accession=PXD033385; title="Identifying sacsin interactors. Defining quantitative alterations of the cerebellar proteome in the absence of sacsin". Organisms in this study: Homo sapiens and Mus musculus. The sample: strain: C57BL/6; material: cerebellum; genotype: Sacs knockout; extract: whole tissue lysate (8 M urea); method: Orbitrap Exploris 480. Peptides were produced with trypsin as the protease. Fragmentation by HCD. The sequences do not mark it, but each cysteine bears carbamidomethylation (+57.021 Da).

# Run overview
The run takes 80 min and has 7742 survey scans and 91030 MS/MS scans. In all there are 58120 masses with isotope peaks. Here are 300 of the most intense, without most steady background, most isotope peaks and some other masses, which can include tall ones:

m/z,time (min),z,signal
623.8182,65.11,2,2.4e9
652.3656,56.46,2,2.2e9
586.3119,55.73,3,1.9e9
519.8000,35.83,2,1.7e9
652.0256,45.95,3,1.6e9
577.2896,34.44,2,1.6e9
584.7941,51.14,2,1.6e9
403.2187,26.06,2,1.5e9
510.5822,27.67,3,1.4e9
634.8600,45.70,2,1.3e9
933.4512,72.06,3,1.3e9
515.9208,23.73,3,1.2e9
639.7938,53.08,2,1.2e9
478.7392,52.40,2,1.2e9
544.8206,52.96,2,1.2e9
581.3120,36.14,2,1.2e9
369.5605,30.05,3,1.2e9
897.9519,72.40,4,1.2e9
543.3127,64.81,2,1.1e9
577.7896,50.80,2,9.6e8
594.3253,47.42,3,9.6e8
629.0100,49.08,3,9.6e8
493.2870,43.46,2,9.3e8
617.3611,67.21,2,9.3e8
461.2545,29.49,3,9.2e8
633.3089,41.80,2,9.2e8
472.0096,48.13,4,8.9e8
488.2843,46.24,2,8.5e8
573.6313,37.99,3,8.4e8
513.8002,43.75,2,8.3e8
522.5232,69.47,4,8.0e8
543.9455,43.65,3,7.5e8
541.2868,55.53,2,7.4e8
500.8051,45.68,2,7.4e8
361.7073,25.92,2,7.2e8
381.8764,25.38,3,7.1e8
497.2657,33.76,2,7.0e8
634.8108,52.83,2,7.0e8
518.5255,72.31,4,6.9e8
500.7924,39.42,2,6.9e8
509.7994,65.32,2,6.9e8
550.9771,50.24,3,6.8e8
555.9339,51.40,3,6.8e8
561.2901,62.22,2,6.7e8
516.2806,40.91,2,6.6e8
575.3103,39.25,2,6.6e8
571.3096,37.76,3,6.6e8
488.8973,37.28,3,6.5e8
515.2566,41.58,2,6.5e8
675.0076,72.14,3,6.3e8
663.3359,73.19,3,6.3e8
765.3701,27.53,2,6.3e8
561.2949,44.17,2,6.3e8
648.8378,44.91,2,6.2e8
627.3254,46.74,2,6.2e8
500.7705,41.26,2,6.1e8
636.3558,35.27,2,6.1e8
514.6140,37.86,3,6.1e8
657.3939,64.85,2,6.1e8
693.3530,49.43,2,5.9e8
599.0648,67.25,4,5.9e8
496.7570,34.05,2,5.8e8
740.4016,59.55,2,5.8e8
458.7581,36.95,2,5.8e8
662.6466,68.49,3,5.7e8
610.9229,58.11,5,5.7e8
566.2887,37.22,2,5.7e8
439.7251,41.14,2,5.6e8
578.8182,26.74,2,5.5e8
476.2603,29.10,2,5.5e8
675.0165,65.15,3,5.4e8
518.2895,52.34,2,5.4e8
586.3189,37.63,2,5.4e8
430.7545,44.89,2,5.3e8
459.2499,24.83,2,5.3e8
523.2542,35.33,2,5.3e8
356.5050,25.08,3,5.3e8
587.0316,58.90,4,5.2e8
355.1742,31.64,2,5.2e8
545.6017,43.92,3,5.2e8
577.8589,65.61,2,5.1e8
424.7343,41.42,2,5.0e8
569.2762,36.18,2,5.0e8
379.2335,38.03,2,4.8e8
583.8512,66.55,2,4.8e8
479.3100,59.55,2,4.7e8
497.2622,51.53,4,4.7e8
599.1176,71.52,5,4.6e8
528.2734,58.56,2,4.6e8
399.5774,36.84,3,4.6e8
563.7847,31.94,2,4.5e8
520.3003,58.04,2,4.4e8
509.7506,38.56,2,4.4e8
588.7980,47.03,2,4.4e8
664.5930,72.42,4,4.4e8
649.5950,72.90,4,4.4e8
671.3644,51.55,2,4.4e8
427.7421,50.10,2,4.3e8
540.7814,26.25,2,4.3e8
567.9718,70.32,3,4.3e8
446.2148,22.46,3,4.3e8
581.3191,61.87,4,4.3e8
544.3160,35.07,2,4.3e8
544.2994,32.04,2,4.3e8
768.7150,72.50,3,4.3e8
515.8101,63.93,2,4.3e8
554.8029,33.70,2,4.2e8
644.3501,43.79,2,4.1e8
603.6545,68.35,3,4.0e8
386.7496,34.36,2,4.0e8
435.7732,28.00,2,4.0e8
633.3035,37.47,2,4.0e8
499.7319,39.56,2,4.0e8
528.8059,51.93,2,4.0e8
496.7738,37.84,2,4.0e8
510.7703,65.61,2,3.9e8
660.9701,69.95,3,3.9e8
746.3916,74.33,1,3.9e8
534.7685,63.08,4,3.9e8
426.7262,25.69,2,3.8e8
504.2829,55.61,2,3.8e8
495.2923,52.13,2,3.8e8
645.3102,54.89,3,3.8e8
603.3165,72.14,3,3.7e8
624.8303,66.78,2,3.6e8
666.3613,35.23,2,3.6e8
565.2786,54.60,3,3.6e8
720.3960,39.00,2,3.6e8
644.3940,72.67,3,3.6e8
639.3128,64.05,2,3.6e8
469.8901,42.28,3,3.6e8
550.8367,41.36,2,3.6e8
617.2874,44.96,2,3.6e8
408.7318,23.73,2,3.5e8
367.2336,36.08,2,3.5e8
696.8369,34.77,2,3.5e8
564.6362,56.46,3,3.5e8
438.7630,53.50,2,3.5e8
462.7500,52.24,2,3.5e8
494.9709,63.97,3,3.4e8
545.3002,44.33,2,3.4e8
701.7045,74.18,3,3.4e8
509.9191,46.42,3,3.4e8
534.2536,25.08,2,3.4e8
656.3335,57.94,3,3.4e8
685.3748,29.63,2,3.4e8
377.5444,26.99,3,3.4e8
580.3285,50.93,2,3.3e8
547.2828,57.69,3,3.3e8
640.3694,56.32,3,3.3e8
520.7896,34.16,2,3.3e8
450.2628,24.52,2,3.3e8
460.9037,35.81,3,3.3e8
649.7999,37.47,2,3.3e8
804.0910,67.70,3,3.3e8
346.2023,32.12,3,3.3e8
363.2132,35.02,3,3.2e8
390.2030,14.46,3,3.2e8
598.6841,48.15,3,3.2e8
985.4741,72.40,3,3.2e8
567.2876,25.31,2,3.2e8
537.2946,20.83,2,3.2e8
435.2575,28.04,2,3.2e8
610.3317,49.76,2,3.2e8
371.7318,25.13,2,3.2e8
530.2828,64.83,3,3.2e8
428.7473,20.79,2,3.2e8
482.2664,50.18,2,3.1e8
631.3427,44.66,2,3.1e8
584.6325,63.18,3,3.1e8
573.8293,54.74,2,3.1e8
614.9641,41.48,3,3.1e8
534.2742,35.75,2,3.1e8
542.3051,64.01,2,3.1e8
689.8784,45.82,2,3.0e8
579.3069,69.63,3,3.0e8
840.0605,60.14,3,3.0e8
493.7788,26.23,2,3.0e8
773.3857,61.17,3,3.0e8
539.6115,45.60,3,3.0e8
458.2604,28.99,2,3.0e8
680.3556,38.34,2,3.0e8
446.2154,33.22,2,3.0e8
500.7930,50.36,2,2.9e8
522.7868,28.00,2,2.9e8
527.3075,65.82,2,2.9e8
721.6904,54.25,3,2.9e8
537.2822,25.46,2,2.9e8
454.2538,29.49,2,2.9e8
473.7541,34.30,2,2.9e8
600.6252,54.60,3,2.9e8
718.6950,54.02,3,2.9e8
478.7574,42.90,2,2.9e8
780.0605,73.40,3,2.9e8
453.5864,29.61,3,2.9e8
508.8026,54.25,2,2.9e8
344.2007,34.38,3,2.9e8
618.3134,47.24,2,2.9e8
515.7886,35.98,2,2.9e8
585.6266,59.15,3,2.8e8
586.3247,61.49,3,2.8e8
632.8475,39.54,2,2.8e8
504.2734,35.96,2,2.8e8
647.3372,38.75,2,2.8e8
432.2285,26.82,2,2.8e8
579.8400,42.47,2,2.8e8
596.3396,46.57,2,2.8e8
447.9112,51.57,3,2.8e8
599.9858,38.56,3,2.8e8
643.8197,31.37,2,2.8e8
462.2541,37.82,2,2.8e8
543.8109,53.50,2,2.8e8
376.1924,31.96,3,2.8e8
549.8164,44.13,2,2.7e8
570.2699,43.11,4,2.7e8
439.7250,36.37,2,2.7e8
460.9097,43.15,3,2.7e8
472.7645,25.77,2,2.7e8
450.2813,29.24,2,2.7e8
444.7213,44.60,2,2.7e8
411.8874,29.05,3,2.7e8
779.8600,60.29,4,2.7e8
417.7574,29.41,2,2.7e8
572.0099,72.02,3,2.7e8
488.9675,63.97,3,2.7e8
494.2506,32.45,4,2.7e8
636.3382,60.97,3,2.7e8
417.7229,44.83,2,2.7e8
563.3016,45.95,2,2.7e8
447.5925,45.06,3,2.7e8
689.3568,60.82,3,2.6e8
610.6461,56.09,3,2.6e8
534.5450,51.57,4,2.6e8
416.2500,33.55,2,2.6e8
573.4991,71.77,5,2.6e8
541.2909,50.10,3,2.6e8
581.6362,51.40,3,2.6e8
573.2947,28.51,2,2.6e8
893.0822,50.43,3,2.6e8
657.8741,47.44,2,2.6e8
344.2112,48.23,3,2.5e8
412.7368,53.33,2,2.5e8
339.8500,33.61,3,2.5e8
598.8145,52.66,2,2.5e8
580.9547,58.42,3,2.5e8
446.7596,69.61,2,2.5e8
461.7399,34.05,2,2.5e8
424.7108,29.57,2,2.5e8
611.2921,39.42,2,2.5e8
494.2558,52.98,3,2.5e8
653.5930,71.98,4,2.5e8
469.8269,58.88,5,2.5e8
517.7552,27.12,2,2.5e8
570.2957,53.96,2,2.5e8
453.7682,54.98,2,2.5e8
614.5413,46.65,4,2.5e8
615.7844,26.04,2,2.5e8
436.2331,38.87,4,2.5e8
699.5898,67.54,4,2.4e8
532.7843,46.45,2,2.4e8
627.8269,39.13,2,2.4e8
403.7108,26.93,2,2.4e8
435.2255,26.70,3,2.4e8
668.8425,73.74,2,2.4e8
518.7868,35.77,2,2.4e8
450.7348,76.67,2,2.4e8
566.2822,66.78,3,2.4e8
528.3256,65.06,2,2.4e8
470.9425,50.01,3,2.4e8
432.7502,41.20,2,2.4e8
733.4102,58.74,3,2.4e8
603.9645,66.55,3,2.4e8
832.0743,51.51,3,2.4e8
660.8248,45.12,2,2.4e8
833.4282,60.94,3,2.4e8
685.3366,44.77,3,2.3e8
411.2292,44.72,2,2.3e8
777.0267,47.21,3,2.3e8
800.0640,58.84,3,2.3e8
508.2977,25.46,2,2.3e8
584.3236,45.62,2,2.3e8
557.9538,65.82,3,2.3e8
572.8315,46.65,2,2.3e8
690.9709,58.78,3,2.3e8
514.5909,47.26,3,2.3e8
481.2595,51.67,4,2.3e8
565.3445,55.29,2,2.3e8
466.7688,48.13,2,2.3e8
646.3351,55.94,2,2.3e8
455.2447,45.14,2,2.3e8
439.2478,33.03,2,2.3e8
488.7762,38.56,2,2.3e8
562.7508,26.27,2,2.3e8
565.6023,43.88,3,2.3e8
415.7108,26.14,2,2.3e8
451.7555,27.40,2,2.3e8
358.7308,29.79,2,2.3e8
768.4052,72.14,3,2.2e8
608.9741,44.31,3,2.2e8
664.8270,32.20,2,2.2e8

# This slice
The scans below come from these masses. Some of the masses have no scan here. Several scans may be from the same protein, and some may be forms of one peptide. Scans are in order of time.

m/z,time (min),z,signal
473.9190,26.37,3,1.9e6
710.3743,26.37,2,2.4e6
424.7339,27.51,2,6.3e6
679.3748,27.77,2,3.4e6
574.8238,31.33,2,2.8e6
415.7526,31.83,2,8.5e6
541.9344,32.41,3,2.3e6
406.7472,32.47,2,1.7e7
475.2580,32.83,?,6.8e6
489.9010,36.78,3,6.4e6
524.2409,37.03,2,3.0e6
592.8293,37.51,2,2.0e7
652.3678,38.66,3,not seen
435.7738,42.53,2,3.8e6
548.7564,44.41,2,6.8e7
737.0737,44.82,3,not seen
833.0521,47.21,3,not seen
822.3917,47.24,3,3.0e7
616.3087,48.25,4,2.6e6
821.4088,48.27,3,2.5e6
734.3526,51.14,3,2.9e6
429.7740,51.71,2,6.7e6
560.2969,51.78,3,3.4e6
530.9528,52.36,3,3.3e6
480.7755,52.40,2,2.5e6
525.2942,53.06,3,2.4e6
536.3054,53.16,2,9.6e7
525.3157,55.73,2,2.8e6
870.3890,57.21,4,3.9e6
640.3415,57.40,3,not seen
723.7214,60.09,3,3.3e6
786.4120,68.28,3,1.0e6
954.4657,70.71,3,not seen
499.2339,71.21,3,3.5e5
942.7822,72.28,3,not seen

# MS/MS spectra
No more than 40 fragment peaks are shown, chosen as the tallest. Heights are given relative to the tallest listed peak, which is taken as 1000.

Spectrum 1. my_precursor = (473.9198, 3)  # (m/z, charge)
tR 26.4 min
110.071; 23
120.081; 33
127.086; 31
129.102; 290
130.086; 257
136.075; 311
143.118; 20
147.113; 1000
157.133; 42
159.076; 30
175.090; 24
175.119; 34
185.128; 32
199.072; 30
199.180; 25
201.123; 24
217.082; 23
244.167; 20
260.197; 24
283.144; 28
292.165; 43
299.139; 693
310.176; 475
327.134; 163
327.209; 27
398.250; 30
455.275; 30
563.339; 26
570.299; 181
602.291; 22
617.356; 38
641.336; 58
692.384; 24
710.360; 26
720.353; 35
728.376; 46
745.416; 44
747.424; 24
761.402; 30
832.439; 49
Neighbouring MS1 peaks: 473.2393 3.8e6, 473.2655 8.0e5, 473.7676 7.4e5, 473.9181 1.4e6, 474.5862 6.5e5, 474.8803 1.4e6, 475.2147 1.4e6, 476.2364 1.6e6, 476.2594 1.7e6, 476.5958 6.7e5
Peak annotations:
m/z 147.113: y1+
m/z 260.197: y2+
m/z 747.424: y7+
m/z 602.291: b6+
m/z 129.102: y1-H2O+
m/z 130.086: y1-NH3+
Potential peptides:
1. RATTGDASESALLK [strong]

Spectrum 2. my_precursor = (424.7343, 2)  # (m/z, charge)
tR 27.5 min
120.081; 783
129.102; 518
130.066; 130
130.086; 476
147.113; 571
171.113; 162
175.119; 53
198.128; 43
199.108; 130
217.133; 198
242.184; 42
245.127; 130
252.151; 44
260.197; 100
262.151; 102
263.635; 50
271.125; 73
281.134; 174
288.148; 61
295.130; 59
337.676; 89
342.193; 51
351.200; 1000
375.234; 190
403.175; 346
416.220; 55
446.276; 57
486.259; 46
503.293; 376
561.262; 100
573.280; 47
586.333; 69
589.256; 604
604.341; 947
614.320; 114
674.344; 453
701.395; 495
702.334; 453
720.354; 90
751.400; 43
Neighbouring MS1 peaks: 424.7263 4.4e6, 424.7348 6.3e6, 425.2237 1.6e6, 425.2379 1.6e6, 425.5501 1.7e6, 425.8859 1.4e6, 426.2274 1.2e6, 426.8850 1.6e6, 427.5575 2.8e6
Peak annotations:
m/z 175.119: y1+
m/z 262.151: y2+
m/z 375.234: y3+
m/z 503.293: y4+
m/z 252.151: y4++
m/z 604.341: y5+
m/z 701.395: y6+
m/z 351.200: y6++
m/z 245.127: b2+
m/z 674.344: b6+
m/z 586.333: y5-H2O+
m/z 342.193: y6-H2O++
m/z 217.133: a2+
m/z 416.220: precursor-NH3++
m/z 171.113: int(PT-CO)
m/z 199.108: int(PT)
m/z 120.081: imm(F)
Potential peptides:
1. FPTQLSR [very strong]

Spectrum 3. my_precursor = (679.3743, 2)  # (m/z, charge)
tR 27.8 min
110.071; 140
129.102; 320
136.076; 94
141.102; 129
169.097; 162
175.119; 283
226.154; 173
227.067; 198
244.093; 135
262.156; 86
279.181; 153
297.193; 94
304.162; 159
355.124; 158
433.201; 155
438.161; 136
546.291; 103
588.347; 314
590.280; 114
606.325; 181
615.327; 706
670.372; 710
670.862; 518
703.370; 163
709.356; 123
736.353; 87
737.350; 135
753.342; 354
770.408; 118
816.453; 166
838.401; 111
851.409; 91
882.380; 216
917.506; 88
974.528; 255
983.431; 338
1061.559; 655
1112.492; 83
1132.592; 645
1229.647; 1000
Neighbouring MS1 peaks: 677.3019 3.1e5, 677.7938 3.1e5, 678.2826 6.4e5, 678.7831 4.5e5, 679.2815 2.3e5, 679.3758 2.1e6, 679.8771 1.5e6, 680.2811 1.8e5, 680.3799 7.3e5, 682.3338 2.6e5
Peak annotations:
m/z 175.119: y1+
m/z 588.347: y5+
m/z 703.370: y6+
m/z 816.453: y7+
m/z 917.506: y8+
m/z 974.528: y9+
m/z 1061.559: y10+
m/z 1132.592: y11+
m/z 1229.647: y12+
m/z 615.327: y12++
m/z 226.154: b2+
m/z 297.193: b3+
m/z 770.408: b8+
m/z 606.325: y12-H2O++
m/z 279.181: b3-H2O+
m/z 670.372: precursor-H2O++
m/z 670.862: precursor-NH3++
m/z 141.102: int(PA-CO)
m/z 169.097: int(PA)
Potential peptides:
1. KPASGTLDVSLNR [very strong]

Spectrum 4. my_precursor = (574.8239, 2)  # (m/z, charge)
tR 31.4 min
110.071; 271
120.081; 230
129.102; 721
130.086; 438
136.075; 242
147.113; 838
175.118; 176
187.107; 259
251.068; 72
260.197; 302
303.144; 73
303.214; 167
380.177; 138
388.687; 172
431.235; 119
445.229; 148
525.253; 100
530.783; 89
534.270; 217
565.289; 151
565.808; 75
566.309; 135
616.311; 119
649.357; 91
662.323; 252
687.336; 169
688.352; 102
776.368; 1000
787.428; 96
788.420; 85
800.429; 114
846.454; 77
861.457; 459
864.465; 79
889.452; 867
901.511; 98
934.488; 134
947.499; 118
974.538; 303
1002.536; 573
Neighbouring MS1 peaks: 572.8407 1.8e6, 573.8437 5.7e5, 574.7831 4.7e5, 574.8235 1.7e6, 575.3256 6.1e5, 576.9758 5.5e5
Peak annotations:
m/z 147.113: y1+
m/z 260.197: y2+
m/z 534.270: b4+
m/z 662.323: b5+
m/z 776.368: b6+
m/z 388.687: b6++
m/z 889.452: b7+
m/z 445.229: b7++
m/z 1002.536: b8+
m/z 129.102: y1-H2O+
m/z 130.086: y1-NH3+
m/z 303.144: b2-NH3+
m/z 380.177: b6-NH3++
m/z 861.457: a7+
m/z 974.538: a8+
m/z 566.309: precursor-NH3++
m/z 136.075: imm(Y)
Potential peptides:
1. YRVDQNLLK [very strong]

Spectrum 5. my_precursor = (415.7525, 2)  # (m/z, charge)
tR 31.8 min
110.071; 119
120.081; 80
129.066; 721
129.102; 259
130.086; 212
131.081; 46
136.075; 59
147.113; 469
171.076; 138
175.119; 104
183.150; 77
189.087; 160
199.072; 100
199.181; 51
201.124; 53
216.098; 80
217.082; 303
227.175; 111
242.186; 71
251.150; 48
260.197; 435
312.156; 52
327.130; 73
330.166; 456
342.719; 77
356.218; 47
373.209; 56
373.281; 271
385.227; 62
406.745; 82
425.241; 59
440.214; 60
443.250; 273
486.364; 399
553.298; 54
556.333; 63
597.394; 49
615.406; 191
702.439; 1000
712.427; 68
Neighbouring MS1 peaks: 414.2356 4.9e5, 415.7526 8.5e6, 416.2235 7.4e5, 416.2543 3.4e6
Peak annotations:
m/z 147.113: y1+
m/z 260.197: y2+
m/z 373.281: y3+
m/z 486.364: y4+
m/z 615.406: y5+
m/z 702.439: y6+
m/z 129.066: b2+
m/z 216.098: b3+
m/z 129.102: y1-H2O+
m/z 130.086: y1-NH3+
m/z 242.186: y2-H2O+
m/z 597.394: y5-H2O+
m/z 342.719: y6-H2O++
m/z 327.130: b4-H2O+
m/z 440.214: b5-H2O+
m/z 553.298: b6-H2O+
m/z 406.745: precursor-H2O++
m/z 189.087: int(SE-CO)
m/z 199.072: int(SE-H2O)
m/z 199.181: int(IL-CO)
m/z 217.082: int(SE)
m/z 227.175: int(IL)
m/z 312.156: int(SEI-H2O)
m/z 330.166: int(SEI)
m/z 356.218: int(EIL)
m/z 443.250: int(SEIL)
Potential peptides:
1. GASEILLK [weak]
2. GASEIILK [weak]
The I/L forms fit the peaks equally well.

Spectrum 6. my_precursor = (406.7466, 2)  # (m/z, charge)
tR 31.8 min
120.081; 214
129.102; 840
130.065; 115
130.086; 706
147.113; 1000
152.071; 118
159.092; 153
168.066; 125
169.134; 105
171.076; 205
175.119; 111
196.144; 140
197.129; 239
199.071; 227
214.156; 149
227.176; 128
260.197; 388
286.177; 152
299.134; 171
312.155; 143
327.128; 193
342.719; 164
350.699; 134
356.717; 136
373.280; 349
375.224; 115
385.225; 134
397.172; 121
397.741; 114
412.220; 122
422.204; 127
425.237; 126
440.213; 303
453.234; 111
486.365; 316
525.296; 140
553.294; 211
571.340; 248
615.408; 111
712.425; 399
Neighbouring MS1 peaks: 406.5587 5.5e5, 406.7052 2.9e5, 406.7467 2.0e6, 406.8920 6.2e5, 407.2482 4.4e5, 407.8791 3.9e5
Peak annotations:
m/z 147.113: y1+
m/z 260.197: y2+
m/z 373.280: y3+
m/z 486.365: y4+
m/z 615.408: y5+
m/z 342.719: y6++
m/z 327.128: b4+
m/z 440.213: b5+
m/z 553.294: b6+
m/z 129.102: y1-H2O+
m/z 130.086: y1-NH3+
m/z 422.204: b5-H2O+
m/z 299.134: a4+
m/z 412.220: a5+
m/z 397.741: precursor-H2O++
m/z 171.076: int(S(-18.01)E-CO)
m/z 199.071: int(S(-18.01)E)
m/z 227.176: int(IL)
m/z 312.155: int(S(-18.01)EI)
m/z 425.237: int(S(-18.01)EIL)
Potential peptides:
1. GAS(-18.01)EILLK [moderate]
2. GAS(-18.01)EIILK [very weak]
The I/L forms fit the peaks equally well.

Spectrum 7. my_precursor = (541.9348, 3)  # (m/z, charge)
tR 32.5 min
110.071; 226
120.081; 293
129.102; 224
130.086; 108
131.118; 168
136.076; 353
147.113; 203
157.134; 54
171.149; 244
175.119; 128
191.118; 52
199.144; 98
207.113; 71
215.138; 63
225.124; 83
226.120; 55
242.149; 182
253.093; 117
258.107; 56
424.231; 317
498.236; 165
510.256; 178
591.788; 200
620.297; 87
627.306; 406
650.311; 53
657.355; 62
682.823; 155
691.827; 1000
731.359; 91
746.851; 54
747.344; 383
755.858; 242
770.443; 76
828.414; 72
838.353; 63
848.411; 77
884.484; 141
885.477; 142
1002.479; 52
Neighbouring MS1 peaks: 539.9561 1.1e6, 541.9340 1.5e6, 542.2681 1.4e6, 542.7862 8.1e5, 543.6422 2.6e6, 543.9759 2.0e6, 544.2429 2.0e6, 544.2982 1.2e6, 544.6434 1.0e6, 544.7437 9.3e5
Peak annotations:
m/z 175.119: y1+
m/z 424.231: y7++
m/z 510.256: y9++
m/z 591.788: y10++
m/z 627.306: y11++
m/z 691.827: y12++
m/z 755.858: y13++
m/z 242.149: b2+
m/z 731.359: y6-NH3+
m/z 1002.479: y9-NH3+
m/z 682.823: y12-H2O++
m/z 746.851: y13-H2O++
m/z 747.344: y13-NH3++
m/z 225.124: b2-NH3+
m/z 258.107: int(QE)
m/z 136.076: imm(Y)
Potential peptides:
1. IQEAYGDVSGLCRR [very strong]

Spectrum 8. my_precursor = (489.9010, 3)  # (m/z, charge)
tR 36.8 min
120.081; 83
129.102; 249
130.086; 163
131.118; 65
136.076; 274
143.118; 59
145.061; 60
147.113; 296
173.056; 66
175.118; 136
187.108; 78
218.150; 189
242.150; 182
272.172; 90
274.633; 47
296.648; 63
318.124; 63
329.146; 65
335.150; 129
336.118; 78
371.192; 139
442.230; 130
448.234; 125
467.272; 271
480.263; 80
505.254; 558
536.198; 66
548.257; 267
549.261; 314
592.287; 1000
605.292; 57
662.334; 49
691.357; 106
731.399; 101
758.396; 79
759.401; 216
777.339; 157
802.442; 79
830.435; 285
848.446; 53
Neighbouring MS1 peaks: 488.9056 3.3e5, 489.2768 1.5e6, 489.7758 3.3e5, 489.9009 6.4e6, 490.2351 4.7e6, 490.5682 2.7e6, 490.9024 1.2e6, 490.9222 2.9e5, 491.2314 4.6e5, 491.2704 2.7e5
Against scan 7, the neutral mass is about 156.10 Da lighter. Shared peaks include scan 7's b2+ and y1+. Shifted by that mass, divided by the ion's charge: that scan's y11++ to 549.261 (y10++ here).
Peak annotations:
m/z 175.118: y1+
m/z 335.150: y2+
m/z 448.234: y3+
m/z 505.254: y4+
m/z 592.287: y5+
m/z 296.648: y5++
m/z 691.357: y6+
m/z 549.261: y10++
m/z 242.150: b2+
m/z 371.192: b3+
m/z 442.230: b4+
m/z 605.292: b5+
m/z 777.339: b7+
m/z 318.124: y2-NH3+
m/z 145.061: int(SG)
m/z 173.056: int(GD)
m/z 187.108: int(VS)
m/z 329.146: int(QEA)
m/z 336.118: int(YGD)
m/z 136.076: imm(Y)
Potential peptides:
1. IQEAYGDVSGLCR [very strong]

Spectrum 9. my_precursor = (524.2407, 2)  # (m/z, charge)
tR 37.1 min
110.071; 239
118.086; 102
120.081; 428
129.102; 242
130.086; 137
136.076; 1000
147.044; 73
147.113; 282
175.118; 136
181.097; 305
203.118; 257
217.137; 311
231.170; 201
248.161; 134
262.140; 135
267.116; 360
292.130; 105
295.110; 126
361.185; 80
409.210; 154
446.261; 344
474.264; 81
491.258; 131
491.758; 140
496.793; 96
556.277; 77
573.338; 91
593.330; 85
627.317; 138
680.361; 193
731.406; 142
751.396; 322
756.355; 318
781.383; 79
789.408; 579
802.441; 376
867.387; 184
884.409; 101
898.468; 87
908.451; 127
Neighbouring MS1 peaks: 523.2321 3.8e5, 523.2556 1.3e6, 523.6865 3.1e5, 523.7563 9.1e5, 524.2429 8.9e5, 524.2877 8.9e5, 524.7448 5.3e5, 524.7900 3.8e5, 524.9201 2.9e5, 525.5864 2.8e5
Peak annotations:
m/z 147.113: y1+
m/z 262.140: y2+
m/z 409.210: y3+
m/z 556.277: y4+
m/z 627.317: y5+
m/z 756.355: y6+
m/z 884.409: y7+
m/z 292.130: b2+
m/z 129.102: y1-H2O+
m/z 130.086: y1-NH3+
m/z 867.387: y7-NH3+
m/z 120.081: imm(F)
m/z 136.076: imm(Y)
Potential peptides:
1. YQEAFFDK [very strong]
Probable co-eluting peptide: M(+15.99)FASFPTTK [z=2] - y2+ 248.161, b2+ 295.110, y4+ 446.261, y5+ 593.330, y6+ 680.361, y7+ 751.396, y8+ 898.468

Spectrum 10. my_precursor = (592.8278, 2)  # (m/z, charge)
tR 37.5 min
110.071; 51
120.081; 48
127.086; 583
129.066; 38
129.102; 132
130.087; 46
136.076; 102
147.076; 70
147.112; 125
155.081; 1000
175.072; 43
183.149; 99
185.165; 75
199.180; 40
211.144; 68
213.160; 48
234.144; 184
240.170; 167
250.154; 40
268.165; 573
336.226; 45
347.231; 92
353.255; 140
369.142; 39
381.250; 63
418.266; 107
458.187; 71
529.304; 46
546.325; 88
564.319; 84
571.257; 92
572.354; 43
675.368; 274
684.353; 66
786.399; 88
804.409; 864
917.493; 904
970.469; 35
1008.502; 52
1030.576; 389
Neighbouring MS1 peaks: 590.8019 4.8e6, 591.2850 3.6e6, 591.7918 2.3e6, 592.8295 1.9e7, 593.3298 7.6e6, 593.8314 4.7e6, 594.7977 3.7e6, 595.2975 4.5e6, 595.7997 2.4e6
Peak annotations:
m/z 147.112: y1+
m/z 234.144: y2+
m/z 347.231: y3+
m/z 418.266: y4+
m/z 546.325: y5+
m/z 675.368: y6+
m/z 804.409: y7+
m/z 917.493: y8+
m/z 1030.576: y9+
m/z 564.319: y10++
m/z 155.081: b2+
m/z 268.165: b3+
m/z 381.250: b4+
m/z 129.102: y1-H2O+
m/z 130.087: y1-NH3+
m/z 786.399: y7-H2O+
m/z 250.154: b3-H2O+
m/z 127.086: a2+
m/z 240.170: a3+
m/z 353.255: a4+
m/z 183.149: int(PL-CO)
m/z 211.144: int(PL)
m/z 458.187: int(EEQA)
Potential peptides:
1. GPLLEEQALSK [very strong]

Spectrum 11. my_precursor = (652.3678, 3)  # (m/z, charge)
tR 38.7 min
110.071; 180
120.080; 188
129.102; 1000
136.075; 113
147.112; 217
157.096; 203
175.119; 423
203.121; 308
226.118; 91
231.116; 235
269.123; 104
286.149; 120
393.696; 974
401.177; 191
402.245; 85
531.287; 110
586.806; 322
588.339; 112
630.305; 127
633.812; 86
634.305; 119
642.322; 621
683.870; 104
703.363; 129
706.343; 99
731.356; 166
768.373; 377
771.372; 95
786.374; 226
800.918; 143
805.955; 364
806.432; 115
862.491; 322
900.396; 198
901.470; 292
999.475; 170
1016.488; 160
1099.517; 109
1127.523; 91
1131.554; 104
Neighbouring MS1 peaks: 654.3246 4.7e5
Peak annotations:
m/z 175.119: y1+
m/z 402.245: y3+
m/z 588.339: y5+
m/z 703.363: y6+
m/z 531.287: y10++
m/z 805.955: y15++
m/z 862.491: y16++
m/z 231.116: b2+
m/z 683.870: b13++
m/z 203.121: a2+
Potential peptides:
1. MVLPRKPASGTLDVSLNR selected as M+1 [strong]

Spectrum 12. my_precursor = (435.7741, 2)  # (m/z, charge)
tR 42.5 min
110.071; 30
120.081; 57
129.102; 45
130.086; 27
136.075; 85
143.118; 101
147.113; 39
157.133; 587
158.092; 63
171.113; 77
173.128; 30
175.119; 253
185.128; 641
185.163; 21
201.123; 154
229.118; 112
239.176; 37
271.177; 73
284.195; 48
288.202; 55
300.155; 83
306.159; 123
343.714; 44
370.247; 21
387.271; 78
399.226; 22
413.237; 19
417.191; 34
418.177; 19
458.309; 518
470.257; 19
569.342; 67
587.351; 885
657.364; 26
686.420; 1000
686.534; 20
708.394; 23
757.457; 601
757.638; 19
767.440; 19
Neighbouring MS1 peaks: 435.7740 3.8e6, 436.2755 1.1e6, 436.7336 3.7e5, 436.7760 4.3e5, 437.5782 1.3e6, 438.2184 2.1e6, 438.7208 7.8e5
Peak annotations:
m/z 175.119: y1+
m/z 288.202: y2+
m/z 387.271: y3+
m/z 458.309: y4+
m/z 587.351: y5+
m/z 686.420: y6+
m/z 343.714: y6++
m/z 757.457: y7+
m/z 185.128: b2+
m/z 284.195: b3+
m/z 413.237: b4+
m/z 158.092: y1-NH3+
m/z 271.177: y2-NH3+
m/z 370.247: y3-NH3+
m/z 569.342: y5-H2O+
m/z 157.133: a2+
m/z 143.118: int(AV-CO)
m/z 171.113: int(AV)
m/z 201.123: int(VE-CO)
m/z 229.118: int(VE)
m/z 300.155: int(AVE)
m/z 399.226: int(VEAV)
Potential peptides:
1. LAVEAVLR [very strong]

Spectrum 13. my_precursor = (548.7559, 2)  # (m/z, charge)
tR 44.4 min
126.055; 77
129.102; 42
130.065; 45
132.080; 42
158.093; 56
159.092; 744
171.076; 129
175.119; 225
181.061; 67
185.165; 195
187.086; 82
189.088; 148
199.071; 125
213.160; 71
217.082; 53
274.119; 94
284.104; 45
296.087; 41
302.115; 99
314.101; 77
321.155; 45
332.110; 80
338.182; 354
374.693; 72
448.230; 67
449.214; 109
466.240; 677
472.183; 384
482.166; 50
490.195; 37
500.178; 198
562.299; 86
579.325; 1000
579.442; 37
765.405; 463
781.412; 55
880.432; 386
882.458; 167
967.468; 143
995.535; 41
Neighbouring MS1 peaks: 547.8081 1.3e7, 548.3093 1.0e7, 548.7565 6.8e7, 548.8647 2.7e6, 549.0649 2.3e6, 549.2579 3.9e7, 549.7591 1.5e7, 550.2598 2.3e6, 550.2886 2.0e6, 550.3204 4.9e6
Peak annotations:
m/z 175.119: y1+
m/z 338.182: y2+
m/z 466.240: y3+
m/z 579.325: y4+
m/z 765.405: y5+
m/z 880.432: y6+
m/z 967.468: y7+
m/z 217.082: b2+
m/z 332.110: b3+
m/z 158.093: y1-NH3+
m/z 321.155: y2-NH3+
m/z 448.230: y3-H2O+
m/z 449.214: y3-NH3+
m/z 562.299: y4-NH3+
m/z 374.693: y5-NH3++
m/z 199.071: b2-H2O+
m/z 314.101: b3-H2O+
m/z 500.178: b4-H2O+
m/z 189.088: a2+
m/z 274.119: int(DW-CO)
m/z 302.115: int(DW)
m/z 159.092: imm(W)
Potential peptides:
1. ESDWLQYR [very strong]

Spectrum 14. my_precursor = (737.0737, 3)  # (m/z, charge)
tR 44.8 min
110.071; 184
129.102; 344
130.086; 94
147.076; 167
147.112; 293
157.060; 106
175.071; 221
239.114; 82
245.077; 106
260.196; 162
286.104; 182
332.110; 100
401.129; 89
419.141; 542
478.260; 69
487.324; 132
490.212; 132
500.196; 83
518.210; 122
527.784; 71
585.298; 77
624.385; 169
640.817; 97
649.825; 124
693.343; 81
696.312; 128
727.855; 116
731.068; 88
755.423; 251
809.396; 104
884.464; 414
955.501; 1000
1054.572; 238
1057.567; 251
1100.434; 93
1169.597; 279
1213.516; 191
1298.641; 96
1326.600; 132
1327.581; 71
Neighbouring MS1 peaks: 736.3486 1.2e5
Peak annotations:
m/z 147.112: y1+
m/z 1057.567: y9+
m/z 239.114: b2+
m/z 129.102: y1-H2O+
m/z 130.086: y1-NH3+
m/z 731.068: precursor-H2O+++
m/z 110.071: imm(H)
Potential peptides:
1. HTGKPSGIFVKPINMVNLEK [weak]

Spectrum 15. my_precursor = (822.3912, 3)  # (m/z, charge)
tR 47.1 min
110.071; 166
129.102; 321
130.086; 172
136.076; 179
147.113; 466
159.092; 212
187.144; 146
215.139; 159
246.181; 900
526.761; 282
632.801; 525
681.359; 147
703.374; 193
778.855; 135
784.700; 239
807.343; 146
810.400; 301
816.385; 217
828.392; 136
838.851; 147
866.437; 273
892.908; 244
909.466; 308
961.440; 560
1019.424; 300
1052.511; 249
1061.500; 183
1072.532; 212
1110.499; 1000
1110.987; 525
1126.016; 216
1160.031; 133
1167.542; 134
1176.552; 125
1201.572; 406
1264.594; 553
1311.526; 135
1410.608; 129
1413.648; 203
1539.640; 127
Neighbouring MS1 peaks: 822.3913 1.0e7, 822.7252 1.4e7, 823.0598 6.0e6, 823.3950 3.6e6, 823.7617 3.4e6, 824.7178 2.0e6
Peak annotations:
m/z 147.113: y1+
m/z 246.181: y2+
m/z 703.374: y6+
m/z 866.437: y7+
m/z 1052.511: y8+
m/z 526.761: y8++
m/z 1167.542: y9+
m/z 1264.594: y10+
m/z 632.801: y10++
m/z 778.855: y12++
m/z 828.392: y13++
m/z 892.908: y14++
m/z 961.440: y15++
m/z 1061.500: y17++
m/z 1126.016: y18++
m/z 1176.552: y19++
m/z 784.700: y19+++
m/z 215.139: b2+
m/z 681.359: b6+
m/z 810.400: b7+
m/z 909.466: b8+
m/z 1072.532: b9+
m/z 1201.572: b10+
m/z 1413.648: b12+
m/z 1110.499: b18++
m/z 1160.031: b19++
m/z 129.102: y1-H2O+
m/z 130.086: y1-NH3+
m/z 187.144: a2+
m/z 816.385: precursor-H2O+++
m/z 110.071: imm(H)
m/z 136.076: imm(Y)
m/z 159.092: imm(W)
Potential peptides:
1. LTESLHEVYEPDWYGREDVK [very strong]

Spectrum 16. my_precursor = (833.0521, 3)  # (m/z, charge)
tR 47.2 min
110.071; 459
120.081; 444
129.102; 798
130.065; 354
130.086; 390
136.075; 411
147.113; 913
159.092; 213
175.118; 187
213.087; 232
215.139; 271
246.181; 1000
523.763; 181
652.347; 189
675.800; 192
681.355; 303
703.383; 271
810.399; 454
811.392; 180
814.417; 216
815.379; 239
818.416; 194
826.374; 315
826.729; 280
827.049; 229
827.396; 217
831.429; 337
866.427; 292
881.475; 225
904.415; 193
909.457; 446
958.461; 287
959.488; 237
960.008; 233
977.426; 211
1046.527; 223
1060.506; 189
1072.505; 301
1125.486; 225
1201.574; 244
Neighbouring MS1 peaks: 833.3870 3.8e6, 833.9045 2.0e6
Relative to scan 15, the neutral mass is about 31.98 Da heavier. The peaks in common include scan 15's b2+, b6+, b7+, b10+, y1+ and y2+. Shifted by that mass, divided by the ion's charge: scan 15's y15++ to 977.426.
Peak annotations:
m/z 147.113: y1+
m/z 246.181: y2+
m/z 977.426: y15++
m/z 215.139: b2+
m/z 681.355: b6+
m/z 810.399: b7+
m/z 1201.574: b10+
m/z 129.102: y1-H2O+
m/z 130.086: y1-NH3+
m/z 827.049: precursor-H2O+++
m/z 213.087: int(PD)
m/z 110.071: imm(H)
m/z 136.075: imm(Y)
m/z 159.092: imm(W)
Potential peptides:
1. LTESLHEVYEPDW(+31.99)YGREDVK [strong]

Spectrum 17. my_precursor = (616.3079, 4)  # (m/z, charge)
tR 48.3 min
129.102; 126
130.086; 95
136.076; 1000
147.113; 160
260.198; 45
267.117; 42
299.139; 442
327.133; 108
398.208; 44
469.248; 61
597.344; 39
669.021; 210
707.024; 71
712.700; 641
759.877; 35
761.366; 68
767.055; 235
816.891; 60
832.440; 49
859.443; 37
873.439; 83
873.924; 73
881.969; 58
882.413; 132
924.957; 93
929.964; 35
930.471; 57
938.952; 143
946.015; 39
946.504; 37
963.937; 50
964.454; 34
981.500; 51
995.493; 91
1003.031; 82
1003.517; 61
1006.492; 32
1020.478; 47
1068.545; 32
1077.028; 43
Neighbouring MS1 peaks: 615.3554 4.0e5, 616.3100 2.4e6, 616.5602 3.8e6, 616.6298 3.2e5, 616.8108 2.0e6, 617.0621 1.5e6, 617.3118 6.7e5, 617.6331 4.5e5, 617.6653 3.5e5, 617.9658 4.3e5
Peak annotations:
m/z 147.113: y1+
m/z 260.198: y2+
m/z 832.440: y13++
m/z 881.969: y14++
m/z 946.015: y15++
m/z 1003.031: y16++
m/z 669.021: y16+++
m/z 1068.545: y17++
m/z 712.700: y17+++
m/z 767.055: y18+++
m/z 327.133: b2+
m/z 129.102: y1-H2O+
m/z 130.086: y1-NH3+
m/z 299.139: a2+
m/z 136.076: imm(Y)
Potential peptides:
1. YYMNQVEETRYRVDQNLLK [strong]

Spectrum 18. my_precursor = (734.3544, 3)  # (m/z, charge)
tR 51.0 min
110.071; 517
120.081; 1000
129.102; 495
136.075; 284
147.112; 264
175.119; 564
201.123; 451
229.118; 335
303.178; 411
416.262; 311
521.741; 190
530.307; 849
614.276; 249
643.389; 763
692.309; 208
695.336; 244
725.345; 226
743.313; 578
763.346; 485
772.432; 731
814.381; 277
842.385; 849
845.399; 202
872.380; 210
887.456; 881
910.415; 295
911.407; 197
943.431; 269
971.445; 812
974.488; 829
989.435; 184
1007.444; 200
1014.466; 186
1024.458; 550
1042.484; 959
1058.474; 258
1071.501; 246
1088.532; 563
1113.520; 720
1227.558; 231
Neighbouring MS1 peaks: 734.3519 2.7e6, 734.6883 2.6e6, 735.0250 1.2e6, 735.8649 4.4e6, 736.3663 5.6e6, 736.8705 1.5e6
Peak annotations:
m/z 175.119: y1+
m/z 303.178: y2+
m/z 416.262: y3+
m/z 530.307: y4+
m/z 643.389: y5+
m/z 772.432: y6+
m/z 887.456: y7+
m/z 974.488: y8+
m/z 1088.532: y9+
m/z 229.118: b2+
m/z 695.336: b6+
m/z 971.445: b8+
m/z 1042.484: b9+
m/z 521.741: b9++
m/z 1113.520: b10+
m/z 1227.558: b11+
m/z 1071.501: y9-NH3+
m/z 201.123: a2+
m/z 110.071: imm(H)
m/z 120.081: imm(F)
Potential peptides:
1. VETLHDFEAANSDELNLQR [very strong]

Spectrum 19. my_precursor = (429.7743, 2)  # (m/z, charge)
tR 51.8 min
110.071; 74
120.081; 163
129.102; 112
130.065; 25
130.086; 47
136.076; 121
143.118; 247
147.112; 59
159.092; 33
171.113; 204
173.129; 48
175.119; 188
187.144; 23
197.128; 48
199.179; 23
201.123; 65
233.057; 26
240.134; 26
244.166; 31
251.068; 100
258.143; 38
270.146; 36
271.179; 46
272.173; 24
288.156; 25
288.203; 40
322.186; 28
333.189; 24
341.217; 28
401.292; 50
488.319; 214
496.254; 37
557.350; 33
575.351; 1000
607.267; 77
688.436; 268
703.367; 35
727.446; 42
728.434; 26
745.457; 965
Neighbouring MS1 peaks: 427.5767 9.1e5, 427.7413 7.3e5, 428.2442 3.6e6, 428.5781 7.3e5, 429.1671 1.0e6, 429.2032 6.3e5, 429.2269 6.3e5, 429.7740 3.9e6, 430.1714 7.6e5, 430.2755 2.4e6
Peak annotations:
m/z 175.119: y1+
m/z 288.203: y2+
m/z 401.292: y3+
m/z 488.319: y4+
m/z 575.351: y5+
m/z 688.436: y6+
m/z 745.457: y7+
m/z 171.113: b2+
m/z 271.179: y2-NH3+
m/z 727.446: y7-H2O+
m/z 728.434: y7-NH3+
m/z 143.118: a2+
m/z 173.129: int(IS-CO)
m/z 201.123: int(IS)
m/z 240.134: int(GIS-H2O)
m/z 258.143: int(GIS)
m/z 270.146: int(ISS-H2O)
m/z 288.156: int(ISS)
Potential peptides:
1. LGISSLIR [very strong]

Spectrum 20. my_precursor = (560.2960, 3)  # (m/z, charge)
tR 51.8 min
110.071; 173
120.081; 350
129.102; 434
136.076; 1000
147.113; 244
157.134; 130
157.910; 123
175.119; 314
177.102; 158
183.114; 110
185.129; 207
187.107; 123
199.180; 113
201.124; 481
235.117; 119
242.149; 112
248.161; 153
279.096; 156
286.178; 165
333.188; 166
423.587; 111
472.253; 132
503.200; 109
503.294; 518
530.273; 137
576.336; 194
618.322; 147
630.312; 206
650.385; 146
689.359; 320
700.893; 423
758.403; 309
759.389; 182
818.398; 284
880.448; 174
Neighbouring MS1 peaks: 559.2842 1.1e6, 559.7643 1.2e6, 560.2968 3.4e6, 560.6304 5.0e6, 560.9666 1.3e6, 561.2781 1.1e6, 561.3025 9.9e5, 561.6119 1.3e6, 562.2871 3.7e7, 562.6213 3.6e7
Peak annotations:
m/z 175.119: y1+
m/z 503.294: y4+
m/z 618.322: y5+
m/z 650.385: y11++
m/z 700.893: y12++
m/z 758.403: y13++
m/z 279.096: b2+
m/z 136.076: imm(Y)
Potential peptides:
1. YDTADRILIDSIQR [strong]

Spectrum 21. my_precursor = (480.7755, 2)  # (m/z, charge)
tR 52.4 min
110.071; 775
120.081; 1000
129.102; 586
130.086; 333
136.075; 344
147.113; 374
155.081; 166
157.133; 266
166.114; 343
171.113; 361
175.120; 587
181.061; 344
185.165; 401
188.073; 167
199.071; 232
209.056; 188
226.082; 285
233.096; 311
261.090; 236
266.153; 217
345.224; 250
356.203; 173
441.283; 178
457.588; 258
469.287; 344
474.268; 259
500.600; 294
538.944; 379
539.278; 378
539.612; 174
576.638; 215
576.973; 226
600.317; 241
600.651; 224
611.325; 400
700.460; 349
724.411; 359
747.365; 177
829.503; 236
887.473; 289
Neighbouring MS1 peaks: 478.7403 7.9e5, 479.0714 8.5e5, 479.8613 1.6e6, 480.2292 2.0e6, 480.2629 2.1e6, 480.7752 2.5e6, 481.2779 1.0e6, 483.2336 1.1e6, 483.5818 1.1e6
Peak annotations:
m/z 147.113: y1+
m/z 700.460: y6+
m/z 829.503: y7+
m/z 261.090: b2+
m/z 129.102: y1-H2O+
m/z 130.086: y1-NH3+
m/z 233.096: a2+
Potential peptides:
1. MELVEVLK [strong]
Probable co-eluting peptide: ENPTTFM(+15.99)GHYLHEVAR [z=4] - y1+ 175.120, y3+ 345.224, y4+ 474.268, y5+ 611.325, y6+ 724.411, y7+ 887.473

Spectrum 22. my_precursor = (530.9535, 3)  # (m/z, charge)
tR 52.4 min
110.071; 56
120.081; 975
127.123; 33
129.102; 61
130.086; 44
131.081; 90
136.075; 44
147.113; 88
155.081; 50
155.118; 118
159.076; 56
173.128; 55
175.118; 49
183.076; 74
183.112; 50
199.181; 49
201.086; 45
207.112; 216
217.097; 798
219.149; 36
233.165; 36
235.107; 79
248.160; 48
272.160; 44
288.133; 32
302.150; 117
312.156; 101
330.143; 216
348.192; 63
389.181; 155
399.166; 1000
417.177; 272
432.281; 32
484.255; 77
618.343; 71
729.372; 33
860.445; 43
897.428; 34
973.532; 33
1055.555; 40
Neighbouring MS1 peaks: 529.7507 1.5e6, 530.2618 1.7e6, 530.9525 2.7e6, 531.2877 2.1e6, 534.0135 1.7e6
Peak annotations:
m/z 147.113: y1+
m/z 248.160: y2+
m/z 432.281: y4+
m/z 618.343: y6+
m/z 860.445: y8+
m/z 973.532: y9+
m/z 159.076: b2+
m/z 272.160: b3+
m/z 129.102: y1-H2O+
m/z 130.086: y1-NH3+
m/z 729.372: y7-NH3+
m/z 131.081: a2+
m/z 120.081: imm(F)
Potential peptides:
1. SALFAQLNQGEAITK [very strong]

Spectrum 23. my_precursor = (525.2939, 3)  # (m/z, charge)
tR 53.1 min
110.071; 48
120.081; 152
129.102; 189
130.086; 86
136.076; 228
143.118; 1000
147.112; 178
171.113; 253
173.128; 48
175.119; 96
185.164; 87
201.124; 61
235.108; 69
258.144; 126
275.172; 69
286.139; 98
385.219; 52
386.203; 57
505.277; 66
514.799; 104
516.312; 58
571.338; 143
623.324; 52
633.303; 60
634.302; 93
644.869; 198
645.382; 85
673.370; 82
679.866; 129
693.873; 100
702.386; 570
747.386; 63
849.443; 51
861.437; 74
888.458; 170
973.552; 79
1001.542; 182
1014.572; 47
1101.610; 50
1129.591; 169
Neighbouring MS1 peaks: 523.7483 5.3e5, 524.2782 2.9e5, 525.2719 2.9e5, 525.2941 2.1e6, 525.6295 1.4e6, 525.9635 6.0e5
Peak annotations:
m/z 147.112: y1+
m/z 275.172: y2+
m/z 516.312: y4+
m/z 514.799: y9++
m/z 571.338: y10++
m/z 644.869: y11++
m/z 702.386: y12++
m/z 171.113: b2+
m/z 286.139: b3+
m/z 129.102: y1-H2O+
m/z 130.086: y1-NH3+
m/z 385.219: y3-H2O+
m/z 386.203: y3-NH3+
m/z 693.873: y12-NH3++
m/z 143.118: a2+
m/z 258.144: a3+
m/z 120.081: imm(F)
Potential peptides:
1. GIDFIGRDALLQQK [very strong]

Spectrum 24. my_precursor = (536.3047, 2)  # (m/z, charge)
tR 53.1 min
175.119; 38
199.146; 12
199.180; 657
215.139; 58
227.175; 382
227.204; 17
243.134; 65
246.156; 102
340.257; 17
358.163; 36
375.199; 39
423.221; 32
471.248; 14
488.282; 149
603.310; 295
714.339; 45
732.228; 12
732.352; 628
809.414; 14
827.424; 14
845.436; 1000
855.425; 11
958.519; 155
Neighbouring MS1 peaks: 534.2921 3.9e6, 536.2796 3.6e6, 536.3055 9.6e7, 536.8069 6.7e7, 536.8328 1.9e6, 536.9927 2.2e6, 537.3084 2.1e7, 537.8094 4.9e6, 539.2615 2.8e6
Peak annotations:
m/z 175.119: y1+
m/z 246.156: y2+
m/z 375.199: y3+
m/z 488.282: y4+
m/z 603.310: y5+
m/z 732.352: y6+
m/z 845.436: y7+
m/z 423.221: y7++
m/z 958.519: y8+
m/z 227.175: b2+
m/z 340.257: b3+
m/z 714.339: y6-H2O+
m/z 358.163: y6-NH3++
m/z 827.424: y7-H2O+
m/z 199.180: a2+
m/z 215.139: int(IE-CO)
m/z 243.134: int(IE)
m/z 471.248: int(LIED)
Potential peptides:
1. LLIEDLEAR [very strong]

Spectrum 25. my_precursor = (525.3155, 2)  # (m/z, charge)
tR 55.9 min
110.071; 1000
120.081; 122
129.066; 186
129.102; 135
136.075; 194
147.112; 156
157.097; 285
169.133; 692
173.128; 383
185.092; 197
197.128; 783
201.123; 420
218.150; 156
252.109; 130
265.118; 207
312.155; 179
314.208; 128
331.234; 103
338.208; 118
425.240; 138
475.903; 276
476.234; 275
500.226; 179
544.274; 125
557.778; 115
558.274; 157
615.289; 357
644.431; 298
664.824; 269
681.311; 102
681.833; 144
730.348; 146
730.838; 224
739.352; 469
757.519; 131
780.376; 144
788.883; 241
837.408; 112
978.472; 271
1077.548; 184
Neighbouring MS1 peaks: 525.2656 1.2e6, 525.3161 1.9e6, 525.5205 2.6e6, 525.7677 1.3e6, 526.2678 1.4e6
Peak annotations:
m/z 147.112: y1+
m/z 218.150: y2+
m/z 331.234: y3+
m/z 644.431: y6+
m/z 757.519: y7+
m/z 129.102: y1-H2O+
m/z 201.123: y2-NH3+
m/z 314.208: y3-NH3+
m/z 265.118: a2+
m/z 136.075: imm(Y)
Potential peptides:
1. EYLSIIIAK [very strong]

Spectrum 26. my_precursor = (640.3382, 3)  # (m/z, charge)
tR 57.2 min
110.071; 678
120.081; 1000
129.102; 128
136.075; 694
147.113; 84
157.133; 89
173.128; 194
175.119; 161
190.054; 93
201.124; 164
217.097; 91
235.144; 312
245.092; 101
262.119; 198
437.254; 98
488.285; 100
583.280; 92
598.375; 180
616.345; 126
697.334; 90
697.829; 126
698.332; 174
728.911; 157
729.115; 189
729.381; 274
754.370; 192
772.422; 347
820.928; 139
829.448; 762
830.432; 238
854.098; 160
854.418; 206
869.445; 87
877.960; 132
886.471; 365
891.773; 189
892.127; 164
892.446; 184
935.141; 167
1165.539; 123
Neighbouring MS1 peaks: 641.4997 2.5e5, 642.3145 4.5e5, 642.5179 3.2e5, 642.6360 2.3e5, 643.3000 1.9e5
Peak annotations:
m/z 175.119: y1+
m/z 488.285: y4+
m/z 616.345: y5+
m/z 728.911: y12++
m/z 772.422: y13++
m/z 829.448: y14++
m/z 886.471: y15++
m/z 262.119: b2+
m/z 820.928: y14-NH3++
m/z 877.960: y15-NH3++
m/z 245.092: b2-NH3+
m/z 120.081: imm(F)
Potential peptides:
1. FNNSSLRIEELQEALR [strong]

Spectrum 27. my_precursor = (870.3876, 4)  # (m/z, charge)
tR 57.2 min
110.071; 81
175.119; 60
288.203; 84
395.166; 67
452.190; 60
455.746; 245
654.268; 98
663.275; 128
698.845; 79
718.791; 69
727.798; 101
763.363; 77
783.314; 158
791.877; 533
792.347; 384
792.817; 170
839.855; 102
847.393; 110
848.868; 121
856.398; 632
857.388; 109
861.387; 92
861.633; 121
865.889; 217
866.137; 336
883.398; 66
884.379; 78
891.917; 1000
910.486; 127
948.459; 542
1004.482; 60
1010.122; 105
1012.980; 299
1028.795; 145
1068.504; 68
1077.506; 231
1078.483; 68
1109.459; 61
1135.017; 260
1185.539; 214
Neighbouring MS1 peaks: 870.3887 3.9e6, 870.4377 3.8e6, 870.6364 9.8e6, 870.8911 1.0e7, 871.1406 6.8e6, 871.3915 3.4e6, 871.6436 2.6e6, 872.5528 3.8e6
Peak annotations:
m/z 175.119: y1+
m/z 288.203: y2+
m/z 910.486: y7+
m/z 455.746: y7++
m/z 698.845: y11++
m/z 763.363: y12++
m/z 791.877: y13++
m/z 856.398: y14++
m/z 891.917: y15++
m/z 948.459: y16++
m/z 1012.980: y17++
m/z 1077.506: y18++
m/z 1135.017: y19++
m/z 1185.539: y20++
m/z 1028.795: y27+++
m/z 395.166: b4+
m/z 452.190: b5+
m/z 1109.459: b11+
m/z 663.275: b13++
m/z 727.798: b14++
m/z 848.868: b16++
m/z 884.379: b17++
m/z 847.393: y14-H2O++
m/z 883.398: y15-NH3++
m/z 1068.504: y18-H2O++
m/z 654.268: b13-H2O++
m/z 718.791: b14-H2O++
m/z 783.314: b15-H2O++
m/z 839.855: b16-H2O++
m/z 865.889: precursor-H2O++++
m/z 866.137: precursor-NH3++++
m/z 110.071: imm(H)
Potential peptides:
1. EAGHGPGKDEMTDEELAEGEEEIDHAERELR [very strong]

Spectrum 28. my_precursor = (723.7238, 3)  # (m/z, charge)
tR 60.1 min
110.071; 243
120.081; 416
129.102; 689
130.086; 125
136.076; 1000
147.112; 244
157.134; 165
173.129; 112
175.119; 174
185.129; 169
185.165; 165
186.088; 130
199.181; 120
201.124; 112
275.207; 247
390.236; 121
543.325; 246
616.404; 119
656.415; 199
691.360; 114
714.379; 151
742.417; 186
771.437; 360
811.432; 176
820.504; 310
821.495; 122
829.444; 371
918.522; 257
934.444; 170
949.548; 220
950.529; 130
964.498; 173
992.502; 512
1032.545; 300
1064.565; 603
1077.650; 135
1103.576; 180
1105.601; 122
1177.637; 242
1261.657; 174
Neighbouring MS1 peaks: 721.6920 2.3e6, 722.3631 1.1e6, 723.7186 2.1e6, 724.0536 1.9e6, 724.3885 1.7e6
Peak annotations:
m/z 147.112: y1+
m/z 275.207: y2+
m/z 390.236: y3+
m/z 616.404: y5+
m/z 820.504: y7+
m/z 949.548: y8+
m/z 1064.565: y9+
m/z 1177.637: y10+
m/z 714.379: y12++
m/z 964.498: y18++
m/z 742.417: b8+
m/z 829.444: b9+
m/z 992.502: b10+
m/z 1105.601: b11+
m/z 129.102: y1-H2O+
m/z 130.086: y1-NH3+
m/z 811.432: b9-H2O+
m/z 157.134: int(LA-CO)
m/z 173.129: int(SL-CO)
m/z 185.129: int(LA)
m/z 201.124: int(SL)
m/z 120.081: imm(F)
m/z 136.076: imm(Y)
Potential peptides:
1. KLGGSLADSYLDEGFLLDKK [strong]

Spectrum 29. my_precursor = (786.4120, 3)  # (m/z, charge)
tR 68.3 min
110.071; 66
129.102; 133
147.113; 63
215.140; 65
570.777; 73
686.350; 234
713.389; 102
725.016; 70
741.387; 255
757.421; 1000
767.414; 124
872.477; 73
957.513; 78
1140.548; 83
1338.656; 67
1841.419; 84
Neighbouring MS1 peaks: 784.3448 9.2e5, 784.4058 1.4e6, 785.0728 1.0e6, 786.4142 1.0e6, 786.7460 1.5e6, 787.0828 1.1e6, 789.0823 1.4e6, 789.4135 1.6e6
Peak annotations: none
Potential peptides: unassigned

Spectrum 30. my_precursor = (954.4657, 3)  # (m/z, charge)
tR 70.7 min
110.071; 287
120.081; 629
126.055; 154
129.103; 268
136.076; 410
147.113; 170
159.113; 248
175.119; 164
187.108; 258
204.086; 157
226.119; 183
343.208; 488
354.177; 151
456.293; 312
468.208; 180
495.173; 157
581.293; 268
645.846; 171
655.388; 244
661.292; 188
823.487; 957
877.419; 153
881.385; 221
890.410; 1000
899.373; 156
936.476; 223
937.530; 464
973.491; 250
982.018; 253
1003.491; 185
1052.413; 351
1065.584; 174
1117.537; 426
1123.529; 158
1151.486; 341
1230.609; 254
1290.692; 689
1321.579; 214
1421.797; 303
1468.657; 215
Peak annotations:
m/z 175.119: y1+
m/z 343.208: y3+
m/z 456.293: y4+
m/z 655.388: y6+
m/z 823.487: y8+
m/z 937.530: y9+
m/z 1065.584: y10+
m/z 1290.692: y12+
m/z 645.846: y12++
m/z 982.018: y18++
m/z 187.108: b2+
m/z 899.373: b8+
m/z 973.491: y18-NH3++
m/z 881.385: b8-H2O+
m/z 159.113: a2+
m/z 226.119: int(PQ)
m/z 354.177: int(PQQ)
m/z 495.173: int(TDYD)
m/z 120.081: imm(F)
m/z 136.076: imm(Y)
Potential peptides:
1. SVTDYDFAPFLNNSPQQNPAAQIPAR [weak]
2. SVTDYDFAPFLNNSPQQNPAAQLPAR [weak]
The I/L forms fit the peaks equally well.

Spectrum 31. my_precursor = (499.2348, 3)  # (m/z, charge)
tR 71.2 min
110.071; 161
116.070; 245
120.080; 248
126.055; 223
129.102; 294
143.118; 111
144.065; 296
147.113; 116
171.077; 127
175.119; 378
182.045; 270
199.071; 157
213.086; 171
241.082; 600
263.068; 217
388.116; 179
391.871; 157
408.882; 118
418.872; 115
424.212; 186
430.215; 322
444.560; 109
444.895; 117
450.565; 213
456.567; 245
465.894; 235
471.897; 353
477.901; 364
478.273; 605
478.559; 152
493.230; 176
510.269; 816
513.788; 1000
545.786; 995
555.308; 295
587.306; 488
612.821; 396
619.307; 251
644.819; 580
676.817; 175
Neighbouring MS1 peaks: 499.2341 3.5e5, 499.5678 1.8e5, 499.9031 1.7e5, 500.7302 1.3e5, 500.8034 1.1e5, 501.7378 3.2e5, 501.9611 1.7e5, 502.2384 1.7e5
Peak annotations:
m/z 175.119: y1+
m/z 510.269: y8++
m/z 545.786: y9++
m/z 619.307: y10++
m/z 676.817: y11++
m/z 144.065: b1+
m/z 513.788: y9-CH4SO++
m/z 587.306: y10-CH4SO++
m/z 644.819: y11-CH4SO++
m/z 241.082: b2-H2O+
m/z 388.116: b3-H2O+
m/z 116.070: a1+
m/z 477.901: precursor-CH4SO+++
m/z 493.230: precursor-H2O+++
Potential peptides:
1. (+42.01)-TDM(+15.99)AGLM(+15.99)ERLER [strong]

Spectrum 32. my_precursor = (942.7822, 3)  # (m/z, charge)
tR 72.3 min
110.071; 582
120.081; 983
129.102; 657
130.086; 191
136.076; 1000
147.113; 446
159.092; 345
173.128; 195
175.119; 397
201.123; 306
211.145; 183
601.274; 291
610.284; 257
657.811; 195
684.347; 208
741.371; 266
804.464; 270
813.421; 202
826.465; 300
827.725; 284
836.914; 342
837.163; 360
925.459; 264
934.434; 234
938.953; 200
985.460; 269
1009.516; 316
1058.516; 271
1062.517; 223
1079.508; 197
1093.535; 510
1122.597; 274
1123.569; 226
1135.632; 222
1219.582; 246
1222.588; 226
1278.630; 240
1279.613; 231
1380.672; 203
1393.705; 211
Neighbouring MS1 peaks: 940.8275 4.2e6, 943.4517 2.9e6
Peak annotations:
m/z 147.113: y1+
m/z 1009.516: y9+
m/z 1122.597: y10+
m/z 1393.705: y13+
m/z 684.347: b6+
m/z 741.371: b7+
m/z 129.102: y1-H2O+
m/z 130.086: y1-NH3+
m/z 985.460: y18-NH3++
m/z 136.076: imm(Y)
Potential peptides:
1. MRGPELGPETSM(+15.99)EGDVLDTLEALGYK selected as M+2 [weak]
2. MRGPELGP(+15.99)ETSMEGDVLDTLEALGYK selected as M+2 [very weak]
These differ only in where the modification sits.

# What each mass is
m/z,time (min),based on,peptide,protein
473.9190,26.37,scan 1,RATTGDASESALLK,Atp1a4
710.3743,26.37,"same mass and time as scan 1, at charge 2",RATTGDASESALLK,Atp1a4
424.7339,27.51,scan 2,FPTQLSR,Smu1
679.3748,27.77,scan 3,KPASGTLDVSLNR,Cops8
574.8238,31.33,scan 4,YRVDQNLLK,Thop1
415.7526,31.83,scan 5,GASEILLK (I or L uncertain),Atp2b3 (or a close relative)
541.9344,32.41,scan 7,IQEAYGDVSGLCRR,Atp2b3
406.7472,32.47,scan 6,GAS(-18.01)EILLK (I or L uncertain),Atp2b3 (or a close relative)
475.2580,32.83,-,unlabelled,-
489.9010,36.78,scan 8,IQEAYGDVSGLCR,Atp2b3
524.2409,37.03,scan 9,YQEAFFDK,Dock3
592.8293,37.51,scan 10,GPLLEEQALSK,Fam98b
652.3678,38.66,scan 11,MVLPRKPASGTLDVSLNR selected as M+1,Cops8
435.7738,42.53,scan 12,LAVEAVLR,Cct2
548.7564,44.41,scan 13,ESDWLQYR,Amph
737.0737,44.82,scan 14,HTGKPSGIFVKPINMVNLEK (uncertain),"Extl2, if the peptide is right"
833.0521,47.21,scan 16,LTESLHEVYEPDW(+31.99)YGREDVK,Amph
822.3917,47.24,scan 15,LTESLHEVYEPDWYGREDVK,Amph
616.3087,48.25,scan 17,YYMNQVEETRYRVDQNLLK,Thop1
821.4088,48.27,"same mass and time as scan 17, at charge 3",YYMNQVEETRYRVDQNLLK,Thop1
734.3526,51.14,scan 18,VETLHDFEAANSDELNLQR,Amph
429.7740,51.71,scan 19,LGISSLIR,Agl
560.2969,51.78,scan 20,YDTADRILIDSIQR,Ermp1
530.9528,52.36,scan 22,SALFAQLNQGEAITK,Cap2
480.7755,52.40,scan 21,MELVEVLK,Ndufa12
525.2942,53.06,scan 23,GIDFIGRDALLQQK,Pdpr
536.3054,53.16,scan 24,LLIEDLEAR,Ndufa13
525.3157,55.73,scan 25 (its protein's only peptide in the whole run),EYLSIIIAK,Cntnap4 (rests on one peptide)
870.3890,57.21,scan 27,EAGHGPGKDEMTDEELAEGEEEIDHAERELR,Atp2b3
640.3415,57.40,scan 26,FNNSSLRIEELQEALR,Hook3
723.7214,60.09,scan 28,KLGGSLADSYLDEGFLLDKK,Cct2
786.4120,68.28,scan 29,unlabelled,-
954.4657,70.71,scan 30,SVTDYDFAPFLNNSPQQNPAAQIPAR (I or L uncertain),Myo6
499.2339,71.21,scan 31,(+42.01)-TDM(+15.99)AGLM(+15.99)ERLER,Cap2
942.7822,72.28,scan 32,MRGPELGPETSM(+15.99)EGDVLDTLEALGYK selected as M+2 (uncertain),"Fam98b, if the peptide is right"

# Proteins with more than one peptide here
- Scans 3 and 11: 2 peptides of COP9 signalosome complex subunit 8 (Cops8, Q8VBV7). These scans cover residues 161-178 of its 209 residues.
- Scans 4 and 17: 2 peptides of Thimet oligopeptidase (Thop1, Q8C1A5). These scans cover residues 339-357 of its 687 residues.
- Scans 5, 6, 7, 8 and 27: 4 peptides of Calcium-transporting ATPase (Atp2b3, Q0VF55). These scans cover residues 49-62, 600-607 and 1068-1098 of its 1220 residues. 1 of the peptides could also come from a close relative.
- Scans 12 and 28: 2 peptides of T-complex protein 1 subunit beta (Cct2, P80314). These scans cover residues 182-189 and 204-223 of its 535 residues.
- Scans 13, 15, 16 and 18: 3 peptides of Amphiphysin (Amph, Q7TQF7). These scans cover residues 77-96, 618-636 and 661-668 of its 686 residues.
- Scans 22 and 31: 2 peptides of Adenylyl cyclase-associated protein 2 (Cap2, Q9CYT6). These scans cover residues 2-13 and 261-275 of its 476 residues.